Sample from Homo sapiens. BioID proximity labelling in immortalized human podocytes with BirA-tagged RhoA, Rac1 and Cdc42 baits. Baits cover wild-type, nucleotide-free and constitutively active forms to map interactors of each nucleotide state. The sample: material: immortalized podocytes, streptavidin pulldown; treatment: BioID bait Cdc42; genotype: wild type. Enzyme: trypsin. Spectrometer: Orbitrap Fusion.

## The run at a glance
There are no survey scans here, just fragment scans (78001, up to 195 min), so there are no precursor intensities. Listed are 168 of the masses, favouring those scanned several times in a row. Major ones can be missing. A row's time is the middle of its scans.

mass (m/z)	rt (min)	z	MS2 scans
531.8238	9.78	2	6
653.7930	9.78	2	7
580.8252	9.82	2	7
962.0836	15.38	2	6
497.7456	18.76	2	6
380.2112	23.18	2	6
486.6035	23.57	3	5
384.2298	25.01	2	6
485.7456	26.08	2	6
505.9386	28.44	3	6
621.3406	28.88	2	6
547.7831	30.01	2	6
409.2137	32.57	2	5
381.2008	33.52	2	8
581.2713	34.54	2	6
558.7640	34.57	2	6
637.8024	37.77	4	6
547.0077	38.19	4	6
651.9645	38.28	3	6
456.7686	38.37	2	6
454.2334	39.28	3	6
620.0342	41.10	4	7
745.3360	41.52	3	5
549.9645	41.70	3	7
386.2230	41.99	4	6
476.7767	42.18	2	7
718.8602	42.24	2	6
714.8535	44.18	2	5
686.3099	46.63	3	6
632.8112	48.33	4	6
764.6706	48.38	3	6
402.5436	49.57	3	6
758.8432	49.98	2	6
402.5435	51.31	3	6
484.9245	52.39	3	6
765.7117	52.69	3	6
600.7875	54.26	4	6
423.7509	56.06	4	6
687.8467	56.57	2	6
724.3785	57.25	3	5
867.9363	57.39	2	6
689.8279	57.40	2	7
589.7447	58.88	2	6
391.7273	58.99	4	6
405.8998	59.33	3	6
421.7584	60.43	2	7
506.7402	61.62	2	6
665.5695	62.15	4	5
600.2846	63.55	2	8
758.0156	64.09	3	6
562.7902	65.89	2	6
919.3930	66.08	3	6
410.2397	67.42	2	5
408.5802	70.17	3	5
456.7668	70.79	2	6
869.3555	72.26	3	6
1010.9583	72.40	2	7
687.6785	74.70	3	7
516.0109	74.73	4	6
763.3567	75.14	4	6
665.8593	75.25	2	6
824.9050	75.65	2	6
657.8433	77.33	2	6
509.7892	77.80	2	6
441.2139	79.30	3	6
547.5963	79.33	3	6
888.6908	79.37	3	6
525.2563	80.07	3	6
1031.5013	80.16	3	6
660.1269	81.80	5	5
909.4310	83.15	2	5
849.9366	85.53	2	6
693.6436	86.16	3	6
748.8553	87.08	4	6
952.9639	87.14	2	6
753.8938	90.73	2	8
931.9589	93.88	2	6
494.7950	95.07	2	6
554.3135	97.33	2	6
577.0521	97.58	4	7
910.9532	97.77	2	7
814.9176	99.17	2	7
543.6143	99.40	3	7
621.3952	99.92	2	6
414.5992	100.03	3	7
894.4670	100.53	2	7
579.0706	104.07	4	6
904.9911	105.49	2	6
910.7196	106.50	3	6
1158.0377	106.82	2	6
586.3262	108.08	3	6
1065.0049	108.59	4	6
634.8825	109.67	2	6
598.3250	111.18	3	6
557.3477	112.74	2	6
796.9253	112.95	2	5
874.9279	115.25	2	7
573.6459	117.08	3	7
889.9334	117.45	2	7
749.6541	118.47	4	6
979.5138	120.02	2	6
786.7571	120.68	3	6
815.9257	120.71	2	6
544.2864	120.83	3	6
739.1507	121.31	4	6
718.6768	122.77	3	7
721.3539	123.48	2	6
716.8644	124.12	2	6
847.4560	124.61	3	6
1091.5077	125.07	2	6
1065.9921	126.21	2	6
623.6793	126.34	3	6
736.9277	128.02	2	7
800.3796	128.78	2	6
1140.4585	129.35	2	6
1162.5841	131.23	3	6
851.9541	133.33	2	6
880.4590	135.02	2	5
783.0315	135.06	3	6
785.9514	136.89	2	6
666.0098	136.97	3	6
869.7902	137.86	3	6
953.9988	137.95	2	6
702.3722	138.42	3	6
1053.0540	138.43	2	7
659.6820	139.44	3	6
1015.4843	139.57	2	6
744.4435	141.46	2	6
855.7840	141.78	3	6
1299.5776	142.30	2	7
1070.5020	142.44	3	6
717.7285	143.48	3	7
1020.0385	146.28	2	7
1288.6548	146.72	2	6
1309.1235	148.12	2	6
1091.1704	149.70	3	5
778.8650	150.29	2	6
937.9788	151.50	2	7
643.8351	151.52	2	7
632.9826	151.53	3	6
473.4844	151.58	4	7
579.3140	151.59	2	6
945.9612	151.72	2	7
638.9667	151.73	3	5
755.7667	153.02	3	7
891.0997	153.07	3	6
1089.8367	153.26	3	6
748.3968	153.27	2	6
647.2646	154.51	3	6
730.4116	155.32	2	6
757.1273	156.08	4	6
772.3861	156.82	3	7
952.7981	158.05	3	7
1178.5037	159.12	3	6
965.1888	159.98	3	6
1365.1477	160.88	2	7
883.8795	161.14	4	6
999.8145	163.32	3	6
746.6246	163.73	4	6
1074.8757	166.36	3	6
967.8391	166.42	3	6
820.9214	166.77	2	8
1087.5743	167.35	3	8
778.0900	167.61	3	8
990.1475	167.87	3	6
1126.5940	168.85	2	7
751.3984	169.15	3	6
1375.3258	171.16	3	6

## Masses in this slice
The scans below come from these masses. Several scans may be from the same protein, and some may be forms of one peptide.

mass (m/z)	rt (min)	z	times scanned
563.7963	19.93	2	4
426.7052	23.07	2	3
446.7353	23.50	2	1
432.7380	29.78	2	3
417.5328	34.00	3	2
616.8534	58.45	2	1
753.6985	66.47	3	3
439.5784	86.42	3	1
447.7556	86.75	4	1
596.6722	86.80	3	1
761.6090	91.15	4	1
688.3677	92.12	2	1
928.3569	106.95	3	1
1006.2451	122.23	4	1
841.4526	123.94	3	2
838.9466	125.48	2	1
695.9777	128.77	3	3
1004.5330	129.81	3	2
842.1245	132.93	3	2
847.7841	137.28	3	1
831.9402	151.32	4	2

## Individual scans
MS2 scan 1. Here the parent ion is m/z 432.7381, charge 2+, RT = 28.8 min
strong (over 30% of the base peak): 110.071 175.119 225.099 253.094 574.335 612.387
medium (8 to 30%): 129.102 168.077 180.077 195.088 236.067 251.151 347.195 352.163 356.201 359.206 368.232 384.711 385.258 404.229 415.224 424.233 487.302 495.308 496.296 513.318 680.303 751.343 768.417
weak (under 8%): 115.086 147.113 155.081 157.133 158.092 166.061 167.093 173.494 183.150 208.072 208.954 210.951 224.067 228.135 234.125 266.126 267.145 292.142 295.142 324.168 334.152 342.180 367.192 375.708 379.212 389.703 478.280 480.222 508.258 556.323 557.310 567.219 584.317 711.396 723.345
Assignments: 175.119 (y1 +R), 385.258 (y3 +PI), 513.318 (y4 +Q), 612.387 (y5 +V), 166.061 (b1 +[+27.9949]-H), 253.094 (b2 +S), 352.163 (b3 +V), 480.222 (b4 +Q), 158.092 (y1-NH3), 368.232 (y3-NH3), 495.308 (y4-H2O), 496.296 (y4-NH3), 334.152 (b3-H2O), 225.099 (a2), 324.168 (a3), 228.135 (int VQ), 110.071 (immonium H)
Likeliest peptide: [+27.9949]-HSVQPIR [about even]; else [+27.9949]-HSVPQIR [less likely]
The order of two neighbouring residues is in doubt.

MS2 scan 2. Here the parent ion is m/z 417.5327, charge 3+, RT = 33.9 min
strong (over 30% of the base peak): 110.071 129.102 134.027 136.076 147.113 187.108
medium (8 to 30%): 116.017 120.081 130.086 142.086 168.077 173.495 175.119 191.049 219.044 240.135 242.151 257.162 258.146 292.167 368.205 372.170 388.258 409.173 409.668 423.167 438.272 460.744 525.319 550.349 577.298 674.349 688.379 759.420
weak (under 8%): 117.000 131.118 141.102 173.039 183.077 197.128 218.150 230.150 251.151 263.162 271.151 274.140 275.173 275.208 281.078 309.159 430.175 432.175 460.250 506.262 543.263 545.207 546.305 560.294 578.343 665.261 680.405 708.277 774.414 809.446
Assignments: 147.113 (y1 +K), 275.173 (y2 +Q), 388.258 (y3 +L), 525.319 (y4 +H), 263.162 (y4 2+), 688.379 (y5 +Y), 759.420 (y6 +A), 219.044 (b2 +C[+58.0055]G), 432.175 (b7 2+), 129.102 (y1-H2O), 130.086 (y1-NH3), 257.162 (y2-H2O), 258.146 (y2-NH3), 545.207 (b5-H2O), 708.277 (b6-H2O), 423.167 (b7-H2O 2+), 134.027 (a1), 191.049 (a2), 372.170 (int AYH), 110.071 (immonium H), 136.076 (immonium Y)
Likeliest peptide: C[+58.0055]GSK[+58.0055]AYHLQK [more likely than not]

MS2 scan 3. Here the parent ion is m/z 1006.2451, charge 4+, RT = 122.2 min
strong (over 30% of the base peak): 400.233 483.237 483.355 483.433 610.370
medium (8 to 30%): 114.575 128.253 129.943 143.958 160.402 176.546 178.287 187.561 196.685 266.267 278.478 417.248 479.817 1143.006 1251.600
Assignments: none made
Likeliest peptide: no reliable match

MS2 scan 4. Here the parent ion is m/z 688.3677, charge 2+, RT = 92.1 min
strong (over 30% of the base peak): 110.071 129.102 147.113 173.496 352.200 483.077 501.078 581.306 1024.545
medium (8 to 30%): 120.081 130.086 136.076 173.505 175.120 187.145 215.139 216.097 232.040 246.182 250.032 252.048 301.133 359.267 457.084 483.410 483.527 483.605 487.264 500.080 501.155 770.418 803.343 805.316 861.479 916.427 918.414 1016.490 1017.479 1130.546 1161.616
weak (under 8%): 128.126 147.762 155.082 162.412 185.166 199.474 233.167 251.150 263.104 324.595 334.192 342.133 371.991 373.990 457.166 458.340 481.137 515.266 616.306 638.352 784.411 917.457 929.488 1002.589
Assignments: 147.113 (y1 +K), 246.182 (y2 +V), 359.267 (y3 +L), 458.340 (y4 +V), 861.479 (y7 +EC[+58.0055]I), 1024.545 (y8 +Y), 1161.616 (y9 +H), 581.306 (y9 2+), 215.139 (b2 +TL), 352.200 (b3 +H), 515.266 (b4 +Y), 805.316 (b6 +EC[+58.0055]), 918.414 (b7 +I), 1017.479 (b8 +V), 1130.546 (b9 +L), 129.102 (y1-H2O), 130.086 (y1-NH3), 334.192 (b3-H2O), 187.145 (a2), 251.150 (int LH), 301.133 (int HY), 487.264 (int C[+58.0055]IVL), 110.071 (immonium H), 136.076 (immonium Y)
Likeliest peptide: TLHYEC[+58.0055]IVLVK [almost certain]

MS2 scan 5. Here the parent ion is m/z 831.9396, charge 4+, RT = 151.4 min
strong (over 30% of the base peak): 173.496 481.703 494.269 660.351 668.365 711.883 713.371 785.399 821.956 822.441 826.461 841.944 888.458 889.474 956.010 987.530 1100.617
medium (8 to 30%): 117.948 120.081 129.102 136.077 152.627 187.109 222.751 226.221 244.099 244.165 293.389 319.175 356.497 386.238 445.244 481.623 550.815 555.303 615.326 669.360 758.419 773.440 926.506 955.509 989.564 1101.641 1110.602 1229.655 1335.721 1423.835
Assignments: 319.175 (y3 +SGR), 555.303 (y5 +HV), 713.371 (y7 +SA), 826.461 (y8 +L), 1110.602 (y11 +GQV), 1335.721 (y13 +PQ), 668.365 (y13 2+), 711.883 (y14 2+ +S), 785.399 (y15 2+ +M[+15.9949]), 841.944 (y16 2+ +L), 955.509 (y18 2+ +NL), 136.077 (b2 2+ +RN), 660.351 (b5 +ELF), 773.440 (b6 +L), 888.458 (b7 +D), 987.530 (b8 +V), 494.269 (b8 2+), 1100.617 (b9 +L), 550.815 (b9 2+), 1229.655 (b10 +E), 615.326 (b10 2+), 821.956 (b14 2+), 889.474 (y17-H2O 2+), 187.109 (int SV), 120.081 (immonium F), 956.010 (y18 2+ M+1)
Likeliest peptide: RNELFLDVLESVNLLM[+15.9949]SPQGQVLSAHVSGR [almost certain]

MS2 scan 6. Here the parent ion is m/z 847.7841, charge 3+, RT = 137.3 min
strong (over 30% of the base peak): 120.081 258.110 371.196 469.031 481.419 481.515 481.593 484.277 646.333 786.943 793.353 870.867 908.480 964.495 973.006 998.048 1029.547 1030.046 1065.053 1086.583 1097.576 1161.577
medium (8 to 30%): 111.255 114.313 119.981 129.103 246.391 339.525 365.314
Assignments: 1161.577 (y10), 786.943 (y14 2+), 908.480 (y16 2+ +QD), 973.006 (y17 2+ +E), 1029.547 (y18 2+ +L), 258.110 (b3 +Q[+0.9840]GA), 371.196 (b4 +L), 484.277 (b5 +L), 1097.576 (y10-CH4SO), 964.495 (y17-NH3 2+), 1030.046 (y18 2+ M+1)
Likeliest peptide: Q[+0.9840]GALLLEQDGIIKPWM[+15.9949]GGEISLR [more likely than not]; else Q[+0.9840]GALLLEQDGIIKPW[+15.9949]MGGEISLR [less likely]
The site of the modification is ambiguous.

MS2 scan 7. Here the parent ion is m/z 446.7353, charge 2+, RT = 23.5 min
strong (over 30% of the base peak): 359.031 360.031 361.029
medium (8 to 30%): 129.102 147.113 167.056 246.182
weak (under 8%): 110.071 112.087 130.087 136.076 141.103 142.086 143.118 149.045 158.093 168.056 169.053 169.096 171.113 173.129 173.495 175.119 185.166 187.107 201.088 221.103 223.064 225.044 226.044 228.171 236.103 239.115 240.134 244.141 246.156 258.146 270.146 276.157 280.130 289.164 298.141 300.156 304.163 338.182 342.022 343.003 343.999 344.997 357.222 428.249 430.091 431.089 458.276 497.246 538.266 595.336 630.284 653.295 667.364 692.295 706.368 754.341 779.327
Assignments: none made
Likeliest peptide: unknown

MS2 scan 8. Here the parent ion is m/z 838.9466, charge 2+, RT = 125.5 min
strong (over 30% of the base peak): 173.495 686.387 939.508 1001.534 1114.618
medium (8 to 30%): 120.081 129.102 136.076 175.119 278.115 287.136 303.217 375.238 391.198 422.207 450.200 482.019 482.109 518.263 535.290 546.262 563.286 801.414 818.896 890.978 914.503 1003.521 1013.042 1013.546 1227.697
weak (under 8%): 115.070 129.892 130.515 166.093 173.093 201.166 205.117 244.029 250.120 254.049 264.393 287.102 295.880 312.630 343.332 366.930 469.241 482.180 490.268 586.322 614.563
Assignments: 175.119 (y1 +R), 375.238 (y3 +LS), 490.268 (y4 +D), 686.387 (y6 +PV), 801.414 (y7 +D), 914.503 (y8 +I), 1001.534 (y9 +S), 1114.618 (y10 +I), 1227.697 (y11 +L), 173.093 (b2 +TA), 287.136 (b3 +N), 450.200 (b4 +Y), 563.286 (b5 +L), 546.262 (b5-NH3), 422.207 (a4), 535.290 (a5), 250.120 (int NY-CO), 278.115 (int NY), 391.198 (int NYL), 136.076 (immonium Y)
Likeliest peptide: TANYLISIDPVDLSR [almost certain]

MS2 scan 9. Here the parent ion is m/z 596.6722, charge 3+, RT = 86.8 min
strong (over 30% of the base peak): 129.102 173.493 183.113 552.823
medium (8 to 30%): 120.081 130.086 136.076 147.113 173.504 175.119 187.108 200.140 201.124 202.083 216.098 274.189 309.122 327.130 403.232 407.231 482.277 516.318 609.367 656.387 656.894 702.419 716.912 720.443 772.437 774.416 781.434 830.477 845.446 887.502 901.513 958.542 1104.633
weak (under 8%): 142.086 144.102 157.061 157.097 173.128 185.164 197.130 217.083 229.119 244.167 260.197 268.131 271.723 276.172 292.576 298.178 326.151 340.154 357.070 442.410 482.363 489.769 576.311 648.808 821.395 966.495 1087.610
Assignments: 175.119 (y1 +R), 274.189 (y2 +V), 403.232 (y3 +E), 516.318 (y4 +I), 702.419 (y5 +K[+58.0055]), 830.477 (y6 +Q), 901.513 (y7 +A), 656.387 (y11 2+), 720.443 (y12 2+ +K), 202.083 (b2 +SN), 774.416 (b7), 887.502 (b8 +L), 958.542 (b9 +A), 407.231 (y6-NH3 2+), 298.178 (int PSL), 120.081 (immonium F), 656.894 (y11 2+ M+1)
Likeliest peptide: SNFKPSLLAQK[+58.0055]IEVR [more likely than not]

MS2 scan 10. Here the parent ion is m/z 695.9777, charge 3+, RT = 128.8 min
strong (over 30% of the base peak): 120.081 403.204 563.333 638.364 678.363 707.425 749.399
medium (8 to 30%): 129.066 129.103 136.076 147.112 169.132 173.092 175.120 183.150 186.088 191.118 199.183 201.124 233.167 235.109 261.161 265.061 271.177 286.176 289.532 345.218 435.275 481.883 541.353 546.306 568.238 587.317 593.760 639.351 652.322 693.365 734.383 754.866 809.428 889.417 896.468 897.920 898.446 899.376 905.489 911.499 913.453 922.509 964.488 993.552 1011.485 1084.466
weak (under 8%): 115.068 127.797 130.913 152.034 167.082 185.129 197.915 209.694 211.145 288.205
Assignments: 175.120 (y1 +R), 288.205 (y2 +L), 435.275 (y3 +F), 563.333 (y4 +Q), 678.363 (y5 +D), 749.399 (y6 +A), 896.468 (y7 +F), 271.177 (y2-NH3), 546.306 (y4-NH3), 120.081 (immonium F)
Likeliest peptide: [+42.0106]-GQNDLM[+15.9949]GTAEDFADQFLR [highly likely]

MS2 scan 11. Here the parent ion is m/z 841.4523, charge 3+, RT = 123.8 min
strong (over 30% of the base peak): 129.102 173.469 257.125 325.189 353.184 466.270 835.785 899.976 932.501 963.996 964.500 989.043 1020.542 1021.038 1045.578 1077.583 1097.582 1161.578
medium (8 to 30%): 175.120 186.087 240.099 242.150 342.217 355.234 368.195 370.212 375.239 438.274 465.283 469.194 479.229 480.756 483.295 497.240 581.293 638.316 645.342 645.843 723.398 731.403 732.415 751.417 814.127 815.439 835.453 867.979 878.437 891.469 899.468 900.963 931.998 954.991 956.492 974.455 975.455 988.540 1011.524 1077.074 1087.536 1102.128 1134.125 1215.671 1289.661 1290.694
Assignments: 175.120 (y1 +R), 375.239 (y3 +SL), 731.403 (y7), 878.437 (y8 +M[+15.9949]), 1161.578 (y10 +PW), 581.293 (y10 2+), 1289.661 (y11 +K), 645.342 (y11 2+), 835.453 (y15 2+), 899.468 (y16 2+ +Q), 963.996 (y17 2+ +E), 1020.542 (y18 2+ +L), 1077.074 (y19 2+ +L), 186.087 (b2 +QG), 257.125 (b3 +A), 370.212 (b4 +L), 483.295 (b5 +L), 1097.582 (y10-CH4SO), 931.998 (y17-CH4SO 2+), 954.991 (y17-H2O 2+), 988.540 (y18-CH4SO 2+), 1011.524 (y18-H2O 2+), 240.099 (b3-NH3), 353.184 (b4-NH3), 465.283 (b5-H2O), 466.270 (b5-NH3), 932.501 (b9-H2O), 1215.671 (b12-H2O), 342.217 (a4), 835.785 (p-NH3 3+), 242.150 (int GAL), 355.234 (int GALL), 645.843 (y11 2+ M+1), 899.976 (y16 2+ M+1), 964.500 (y17 2+ M+1), 989.043 (y18-CH4SO 2+ M+1), 1021.038 (y18 2+ M+1), 1077.583 (y19 2+ M+1)
Likeliest peptide: QGALLLEQD[-18.0106]GIIKPWM[+15.9949]GGEISLR [highly likely]

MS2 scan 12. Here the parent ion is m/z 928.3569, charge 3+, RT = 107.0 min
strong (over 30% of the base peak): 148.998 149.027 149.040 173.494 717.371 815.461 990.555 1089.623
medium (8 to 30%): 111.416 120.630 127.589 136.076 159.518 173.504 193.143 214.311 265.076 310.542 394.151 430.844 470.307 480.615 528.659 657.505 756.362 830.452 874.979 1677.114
Assignments: none made
Likeliest peptide: none found

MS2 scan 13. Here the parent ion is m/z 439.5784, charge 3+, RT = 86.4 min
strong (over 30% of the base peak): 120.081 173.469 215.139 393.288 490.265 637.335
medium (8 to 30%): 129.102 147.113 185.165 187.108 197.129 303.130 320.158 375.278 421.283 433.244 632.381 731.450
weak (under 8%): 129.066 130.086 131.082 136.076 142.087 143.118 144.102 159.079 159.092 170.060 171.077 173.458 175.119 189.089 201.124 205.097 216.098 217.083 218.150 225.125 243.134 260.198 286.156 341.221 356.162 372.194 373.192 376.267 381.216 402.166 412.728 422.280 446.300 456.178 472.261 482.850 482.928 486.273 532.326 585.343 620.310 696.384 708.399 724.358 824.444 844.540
Assignments: 147.113 (y1 +K), 260.198 (y2 +I), 446.300 (y3 +K[+58.0055]), 632.381 (y4 +W), 731.450 (y5 +V), 844.540 (y6 +I), 159.079 (b2 +AS), 402.166 (b4 +EN), 129.102 (y1-H2O), 130.086 (y1-NH3), 215.139 (y3-NH3 2+), 456.178 (b5-NH3), 131.082 (a2), 159.092 (immonium W)
Likeliest peptide: ASENAIVWK[+58.0055]IK [more likely than not]

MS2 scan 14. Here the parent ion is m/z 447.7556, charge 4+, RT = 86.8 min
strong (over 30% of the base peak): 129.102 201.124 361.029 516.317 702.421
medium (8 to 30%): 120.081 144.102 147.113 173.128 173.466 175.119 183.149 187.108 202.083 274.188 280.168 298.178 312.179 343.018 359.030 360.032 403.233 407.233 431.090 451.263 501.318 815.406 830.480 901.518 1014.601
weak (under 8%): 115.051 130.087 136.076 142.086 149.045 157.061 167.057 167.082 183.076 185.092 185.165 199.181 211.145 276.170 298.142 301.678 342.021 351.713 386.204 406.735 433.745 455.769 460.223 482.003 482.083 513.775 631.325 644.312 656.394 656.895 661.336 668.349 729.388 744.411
Assignments: 175.119 (y1 +R), 274.188 (y2 +V), 403.233 (y3 +E), 516.317 (y4 +I), 702.421 (y5 +K[+58.0055]), 351.713 (y5 2+), 830.480 (y6 +Q), 901.518 (y7 +A), 451.263 (y7 2+), 1014.601 (y8 +L), 656.394 (y11 2+ +PSL), 202.083 (b2 +SN), 661.336 (b6), 386.204 (y3-NH3), 406.735 (y6-H2O 2+), 407.233 (y6-NH3 2+), 460.223 (b4-NH3), 644.312 (b6-NH3), 280.168 (int PSL-H2O), 298.178 (int PSL), 120.081 (immonium F), 656.895 (y11 2+ M+1)
Likeliest peptide: SNFKPSLLAQK[+58.0055]IEVR [more likely than not]

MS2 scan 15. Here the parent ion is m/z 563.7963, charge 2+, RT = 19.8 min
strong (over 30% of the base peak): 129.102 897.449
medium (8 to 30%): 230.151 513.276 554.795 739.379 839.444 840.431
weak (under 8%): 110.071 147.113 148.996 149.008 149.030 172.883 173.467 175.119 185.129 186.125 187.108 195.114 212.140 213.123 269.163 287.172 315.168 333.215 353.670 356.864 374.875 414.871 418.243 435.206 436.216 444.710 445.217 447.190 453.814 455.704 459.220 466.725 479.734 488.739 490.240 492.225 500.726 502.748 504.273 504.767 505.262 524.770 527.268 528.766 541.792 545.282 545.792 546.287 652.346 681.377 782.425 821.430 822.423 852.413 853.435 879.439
Assignments: 175.119 (y1 +R), 418.243 (y3 +GK[+58.0055]), 652.346 (y5 +SF), 739.379 (y6 +S), 840.431 (y7 +T), 897.449 (y8 +G), 513.276 (y9 2+ +K), 230.151 (b2 +TK), 287.172 (b3 +G), 822.423 (y7-H2O), 879.439 (y8-H2O), 504.273 (y9-H2O 2+), 504.767 (y9-NH3 2+), 212.140 (b2-H2O), 213.123 (b2-NH3), 269.163 (b3-H2O), 554.795 (p-H2O 2+), 186.125 (int KG)
Likeliest peptide: TKGTSSFGK[+58.0055]R [more likely than not]

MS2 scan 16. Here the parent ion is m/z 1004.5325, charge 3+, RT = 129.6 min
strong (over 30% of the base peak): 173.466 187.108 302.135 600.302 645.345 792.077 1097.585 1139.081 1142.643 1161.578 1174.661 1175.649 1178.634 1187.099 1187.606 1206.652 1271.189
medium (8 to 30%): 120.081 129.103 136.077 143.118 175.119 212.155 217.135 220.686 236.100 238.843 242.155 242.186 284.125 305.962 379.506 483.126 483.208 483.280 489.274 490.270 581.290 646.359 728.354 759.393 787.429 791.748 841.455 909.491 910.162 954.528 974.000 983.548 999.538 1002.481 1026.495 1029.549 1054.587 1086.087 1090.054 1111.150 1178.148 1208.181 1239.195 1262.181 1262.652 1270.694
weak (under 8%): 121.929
Assignments: 175.119 (y1 +R), 1161.578 (y10), 581.290 (y10 2+), 645.345 (y11 2+ +K), 1029.549 (y18 2+), 1086.087 (y19 2+ +L), 1142.643 (y20 2+ +L), 1178.148 (y21 2+ +A), 1206.652 (y22 2+ +G), 1270.694 (y23 2+ +Q), 909.491 (y24 3+ +K[+58.0055]), 600.302 (b5), 728.354 (b7 +GA), 841.455 (b8 +L), 954.528 (b9 +L), 1262.652 (b23 2+), 1097.585 (y10-CH4SO), 1174.661 (y22-CH4SO 2+), 1262.181 (y23-NH3 2+), 1178.634 (b11-H2O), 143.118 (a2), 1271.189 (y23 2+ M+1)
Likeliest peptide: GIDK[+58.0055]QGALLLEQDGIIKPWM[+15.9949]GGEISLR [less likely]

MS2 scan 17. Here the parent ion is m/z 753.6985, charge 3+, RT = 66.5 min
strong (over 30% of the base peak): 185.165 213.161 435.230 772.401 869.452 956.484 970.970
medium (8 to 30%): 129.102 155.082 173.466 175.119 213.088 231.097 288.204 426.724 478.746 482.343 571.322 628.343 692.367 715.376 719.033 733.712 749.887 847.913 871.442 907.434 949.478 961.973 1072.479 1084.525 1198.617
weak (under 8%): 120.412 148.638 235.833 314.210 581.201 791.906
Assignments: none made
Likeliest peptide: unknown

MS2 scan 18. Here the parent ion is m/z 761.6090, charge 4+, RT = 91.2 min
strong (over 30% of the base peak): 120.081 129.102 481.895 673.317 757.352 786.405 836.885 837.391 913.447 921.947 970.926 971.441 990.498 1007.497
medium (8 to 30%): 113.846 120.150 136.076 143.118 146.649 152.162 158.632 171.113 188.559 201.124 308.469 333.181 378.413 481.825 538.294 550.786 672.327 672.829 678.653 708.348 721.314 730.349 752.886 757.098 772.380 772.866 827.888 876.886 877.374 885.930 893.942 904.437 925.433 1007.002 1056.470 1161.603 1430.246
Assignments: none made
Likeliest peptide: unknown

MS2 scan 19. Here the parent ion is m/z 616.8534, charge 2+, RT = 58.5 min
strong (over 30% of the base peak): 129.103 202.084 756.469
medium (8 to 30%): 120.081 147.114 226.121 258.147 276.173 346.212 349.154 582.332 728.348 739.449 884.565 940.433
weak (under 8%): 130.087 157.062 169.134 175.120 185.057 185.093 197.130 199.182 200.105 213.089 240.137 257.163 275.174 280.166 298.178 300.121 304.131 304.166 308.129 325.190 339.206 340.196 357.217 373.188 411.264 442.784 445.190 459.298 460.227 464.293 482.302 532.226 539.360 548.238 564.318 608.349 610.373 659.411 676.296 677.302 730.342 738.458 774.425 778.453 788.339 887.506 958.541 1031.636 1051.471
Assignments: 147.114 (y1 +K), 275.174 (y2 +Q), 346.212 (y3 +A), 459.298 (y4 +L), 659.411 (y6 +SL), 756.469 (y7 +P), 884.565 (y8 +K), 442.784 (y8 2+), 1031.636 (y9 +F), 202.084 (b2 +SN), 349.154 (b3 +F), 774.425 (b7), 887.506 (b8 +L), 958.541 (b9 +A), 129.103 (y1-H2O), 130.087 (y1-NH3), 257.163 (y2-H2O), 258.147 (y2-NH3), 738.458 (y7-H2O), 739.449 (y7-NH3), 185.057 (b2-NH3), 460.227 (b4-NH3), 608.349 (p-NH3 2+), 185.093 (int PS), 200.105 (int AQ), 276.173 (int FK), 280.166 (int PSL-H2O), 298.178 (int PSL), 411.264 (int PSLL), 482.302 (int PSLLA), 120.081 (immonium F)
Likeliest peptide: SNFKPSLLAQK [almost certain]
Likely co-fragmented peptide: DKLPQPVQPDPVSHC[+58.0055]K (3+, m/z 615.98): 308.129 (y2), 357.217 (b3), 445.190 (y3), 532.226 (y4), 582.332 (b5), 728.348 (y6), 778.453 (b7), 940.433 (y8)

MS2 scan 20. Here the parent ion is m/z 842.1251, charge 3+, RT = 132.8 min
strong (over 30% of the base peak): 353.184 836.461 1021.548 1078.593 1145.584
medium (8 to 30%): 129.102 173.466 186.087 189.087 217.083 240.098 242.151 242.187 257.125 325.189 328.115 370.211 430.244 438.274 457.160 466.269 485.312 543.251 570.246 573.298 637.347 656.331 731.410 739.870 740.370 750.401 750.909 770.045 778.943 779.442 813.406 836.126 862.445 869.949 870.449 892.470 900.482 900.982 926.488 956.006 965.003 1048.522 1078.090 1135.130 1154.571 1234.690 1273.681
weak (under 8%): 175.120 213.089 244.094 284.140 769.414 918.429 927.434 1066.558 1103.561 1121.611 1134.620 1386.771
Against scan 11, this peptide measures about 2.02 Da heavier. Recurring here: that scan's b2, b3, b4, y1 and y7. Shifted by that mass, divided by the ion's charge: scan 11's y15 2+ to 836.461, y16 2+ to 900.482, y17 2+ to 965.003, y18 2+ to 1021.548, y19 2+ to 1078.090.
Assignments: 175.120 (y1 +R), 731.410 (y7), 862.445 (y8 +M), 1048.522 (y9 +W), 1145.584 (y10 +P), 573.298 (y10 2+), 1273.681 (y11 +K), 637.347 (y11 2+), 1386.771 (y12 +I), 778.943 (y14 2+ +GI), 836.461 (y15 2+ +D), 900.482 (y16 2+ +Q), 965.003 (y17 2+ +E), 1021.548 (y18 2+ +L), 1078.090 (y19 2+ +L), 1134.620 (y20 2+ +L), 186.087 (b2 +QG), 257.125 (b3 +A), 370.211 (b4 +L), 956.006 (y17-H2O 2+), 240.098 (b3-NH3), 353.184 (b4-NH3), 466.269 (b5-NH3), 1121.611 (b11-NH3), 1234.690 (b12-NH3), 1066.558 (b20-H2O 2+), 836.126 (p-H2O 3+), 242.151 (int GAL), 242.187 (int IK), 244.094 (int QD), 284.140 (int PW), 779.442 (y14 2+ M+1), 900.982 (y16 2+ M+1), 1078.593 (y19 2+ M+1), 1135.130 (y20 2+ M+1)
Likeliest peptide: QGALLLEQDGIIKPWMGGEISLR [almost certain]

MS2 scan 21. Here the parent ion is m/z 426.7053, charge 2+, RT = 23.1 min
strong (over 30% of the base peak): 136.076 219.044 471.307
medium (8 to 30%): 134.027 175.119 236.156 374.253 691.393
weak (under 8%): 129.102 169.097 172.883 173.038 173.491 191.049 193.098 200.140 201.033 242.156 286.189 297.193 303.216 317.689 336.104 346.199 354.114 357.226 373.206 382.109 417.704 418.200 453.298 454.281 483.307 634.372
Assignments: 175.119 (y1 +R), 303.216 (y2 +K), 374.253 (y3 +A), 471.307 (y4 +P), 236.156 (y4 2+), 634.372 (y5 +Y), 317.689 (y5 2+), 691.393 (y6 +G), 346.199 (y6 2+), 219.044 (b2 +C[+58.0055]G), 382.109 (b3 +Y), 286.189 (y2-NH3), 357.226 (y3-NH3), 453.298 (y4-H2O), 454.281 (y4-NH3), 201.033 (b2-H2O), 134.027 (a1), 191.049 (a2), 354.114 (a3), 417.704 (p-H2O 2+), 169.097 (int PA), 200.140 (int AK), 297.193 (int PAK), 136.076 (immonium Y)
Likeliest peptide: C[+58.0055]GYPAKR [almost certain]

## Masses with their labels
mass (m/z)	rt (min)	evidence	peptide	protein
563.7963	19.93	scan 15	TKGTSSFGK[+58.0055]R (uncertain)	RPL37, if the peptide is right
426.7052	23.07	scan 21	C[+58.0055]GYPAKR	RPL37
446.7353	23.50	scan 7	unknown	-
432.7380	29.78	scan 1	[+27.9949]-HSVQPIR (uncertain)	-
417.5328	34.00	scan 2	C[+58.0055]GSK[+58.0055]AYHLQK (uncertain)	RPL37, if the peptide is right
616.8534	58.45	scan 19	SNFKPSLLAQK	AP2M1
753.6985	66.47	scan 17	unknown	-
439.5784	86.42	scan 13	ASENAIVWK[+58.0055]IK (uncertain)	AP2M1, if the peptide is right
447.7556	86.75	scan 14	SNFKPSLLAQK[+58.0055]IEVR (uncertain)	AP2M1, if the peptide is right
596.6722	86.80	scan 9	SNFKPSLLAQK[+58.0055]IEVR (uncertain)	AP2M1, if the peptide is right
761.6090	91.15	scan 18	unknown	-
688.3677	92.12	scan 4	TLHYEC[+58.0055]IVLVK	NUDT5
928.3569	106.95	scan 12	unknown	-
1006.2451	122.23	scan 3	unknown	-
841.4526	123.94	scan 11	QGALLLEQD[-18.0106]GIIKPWM[+15.9949]GGEISLR	birA of Escherichia coli, a contaminant
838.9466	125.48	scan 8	TANYLISIDPVDLSR	TULP3
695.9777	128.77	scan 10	[+42.0106]-GQNDLM[+15.9949]GTAEDFADQFLR	SURF4
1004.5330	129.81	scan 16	GIDK[+58.0055]QGALLLEQDGIIKPWM[+15.9949]GGEISLR (only a guess)	birA of Escherichia coli, a contaminant, if the peptide is right
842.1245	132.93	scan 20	QGALLLEQDGIIKPWMGGEISLR	birA of Escherichia coli, a contaminant
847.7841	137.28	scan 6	Q[+0.9840]GALLLEQDGIIKPWM[+15.9949]GGEISLR (site uncertain)	birA of Escherichia coli, a contaminant
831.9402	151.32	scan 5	RNELFLDVLESVNLLM[+15.9949]SPQGQVLSAHVSGR	AP2M1

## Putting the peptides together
- Scans 5 and 19: 2 peptides of AP-2 complex subunit mu (AP2M1, Q96CW1). These scans cover residues 170-199 and 309-319 of its 435 residues. Scans 9, 13 and 14 may belong here too.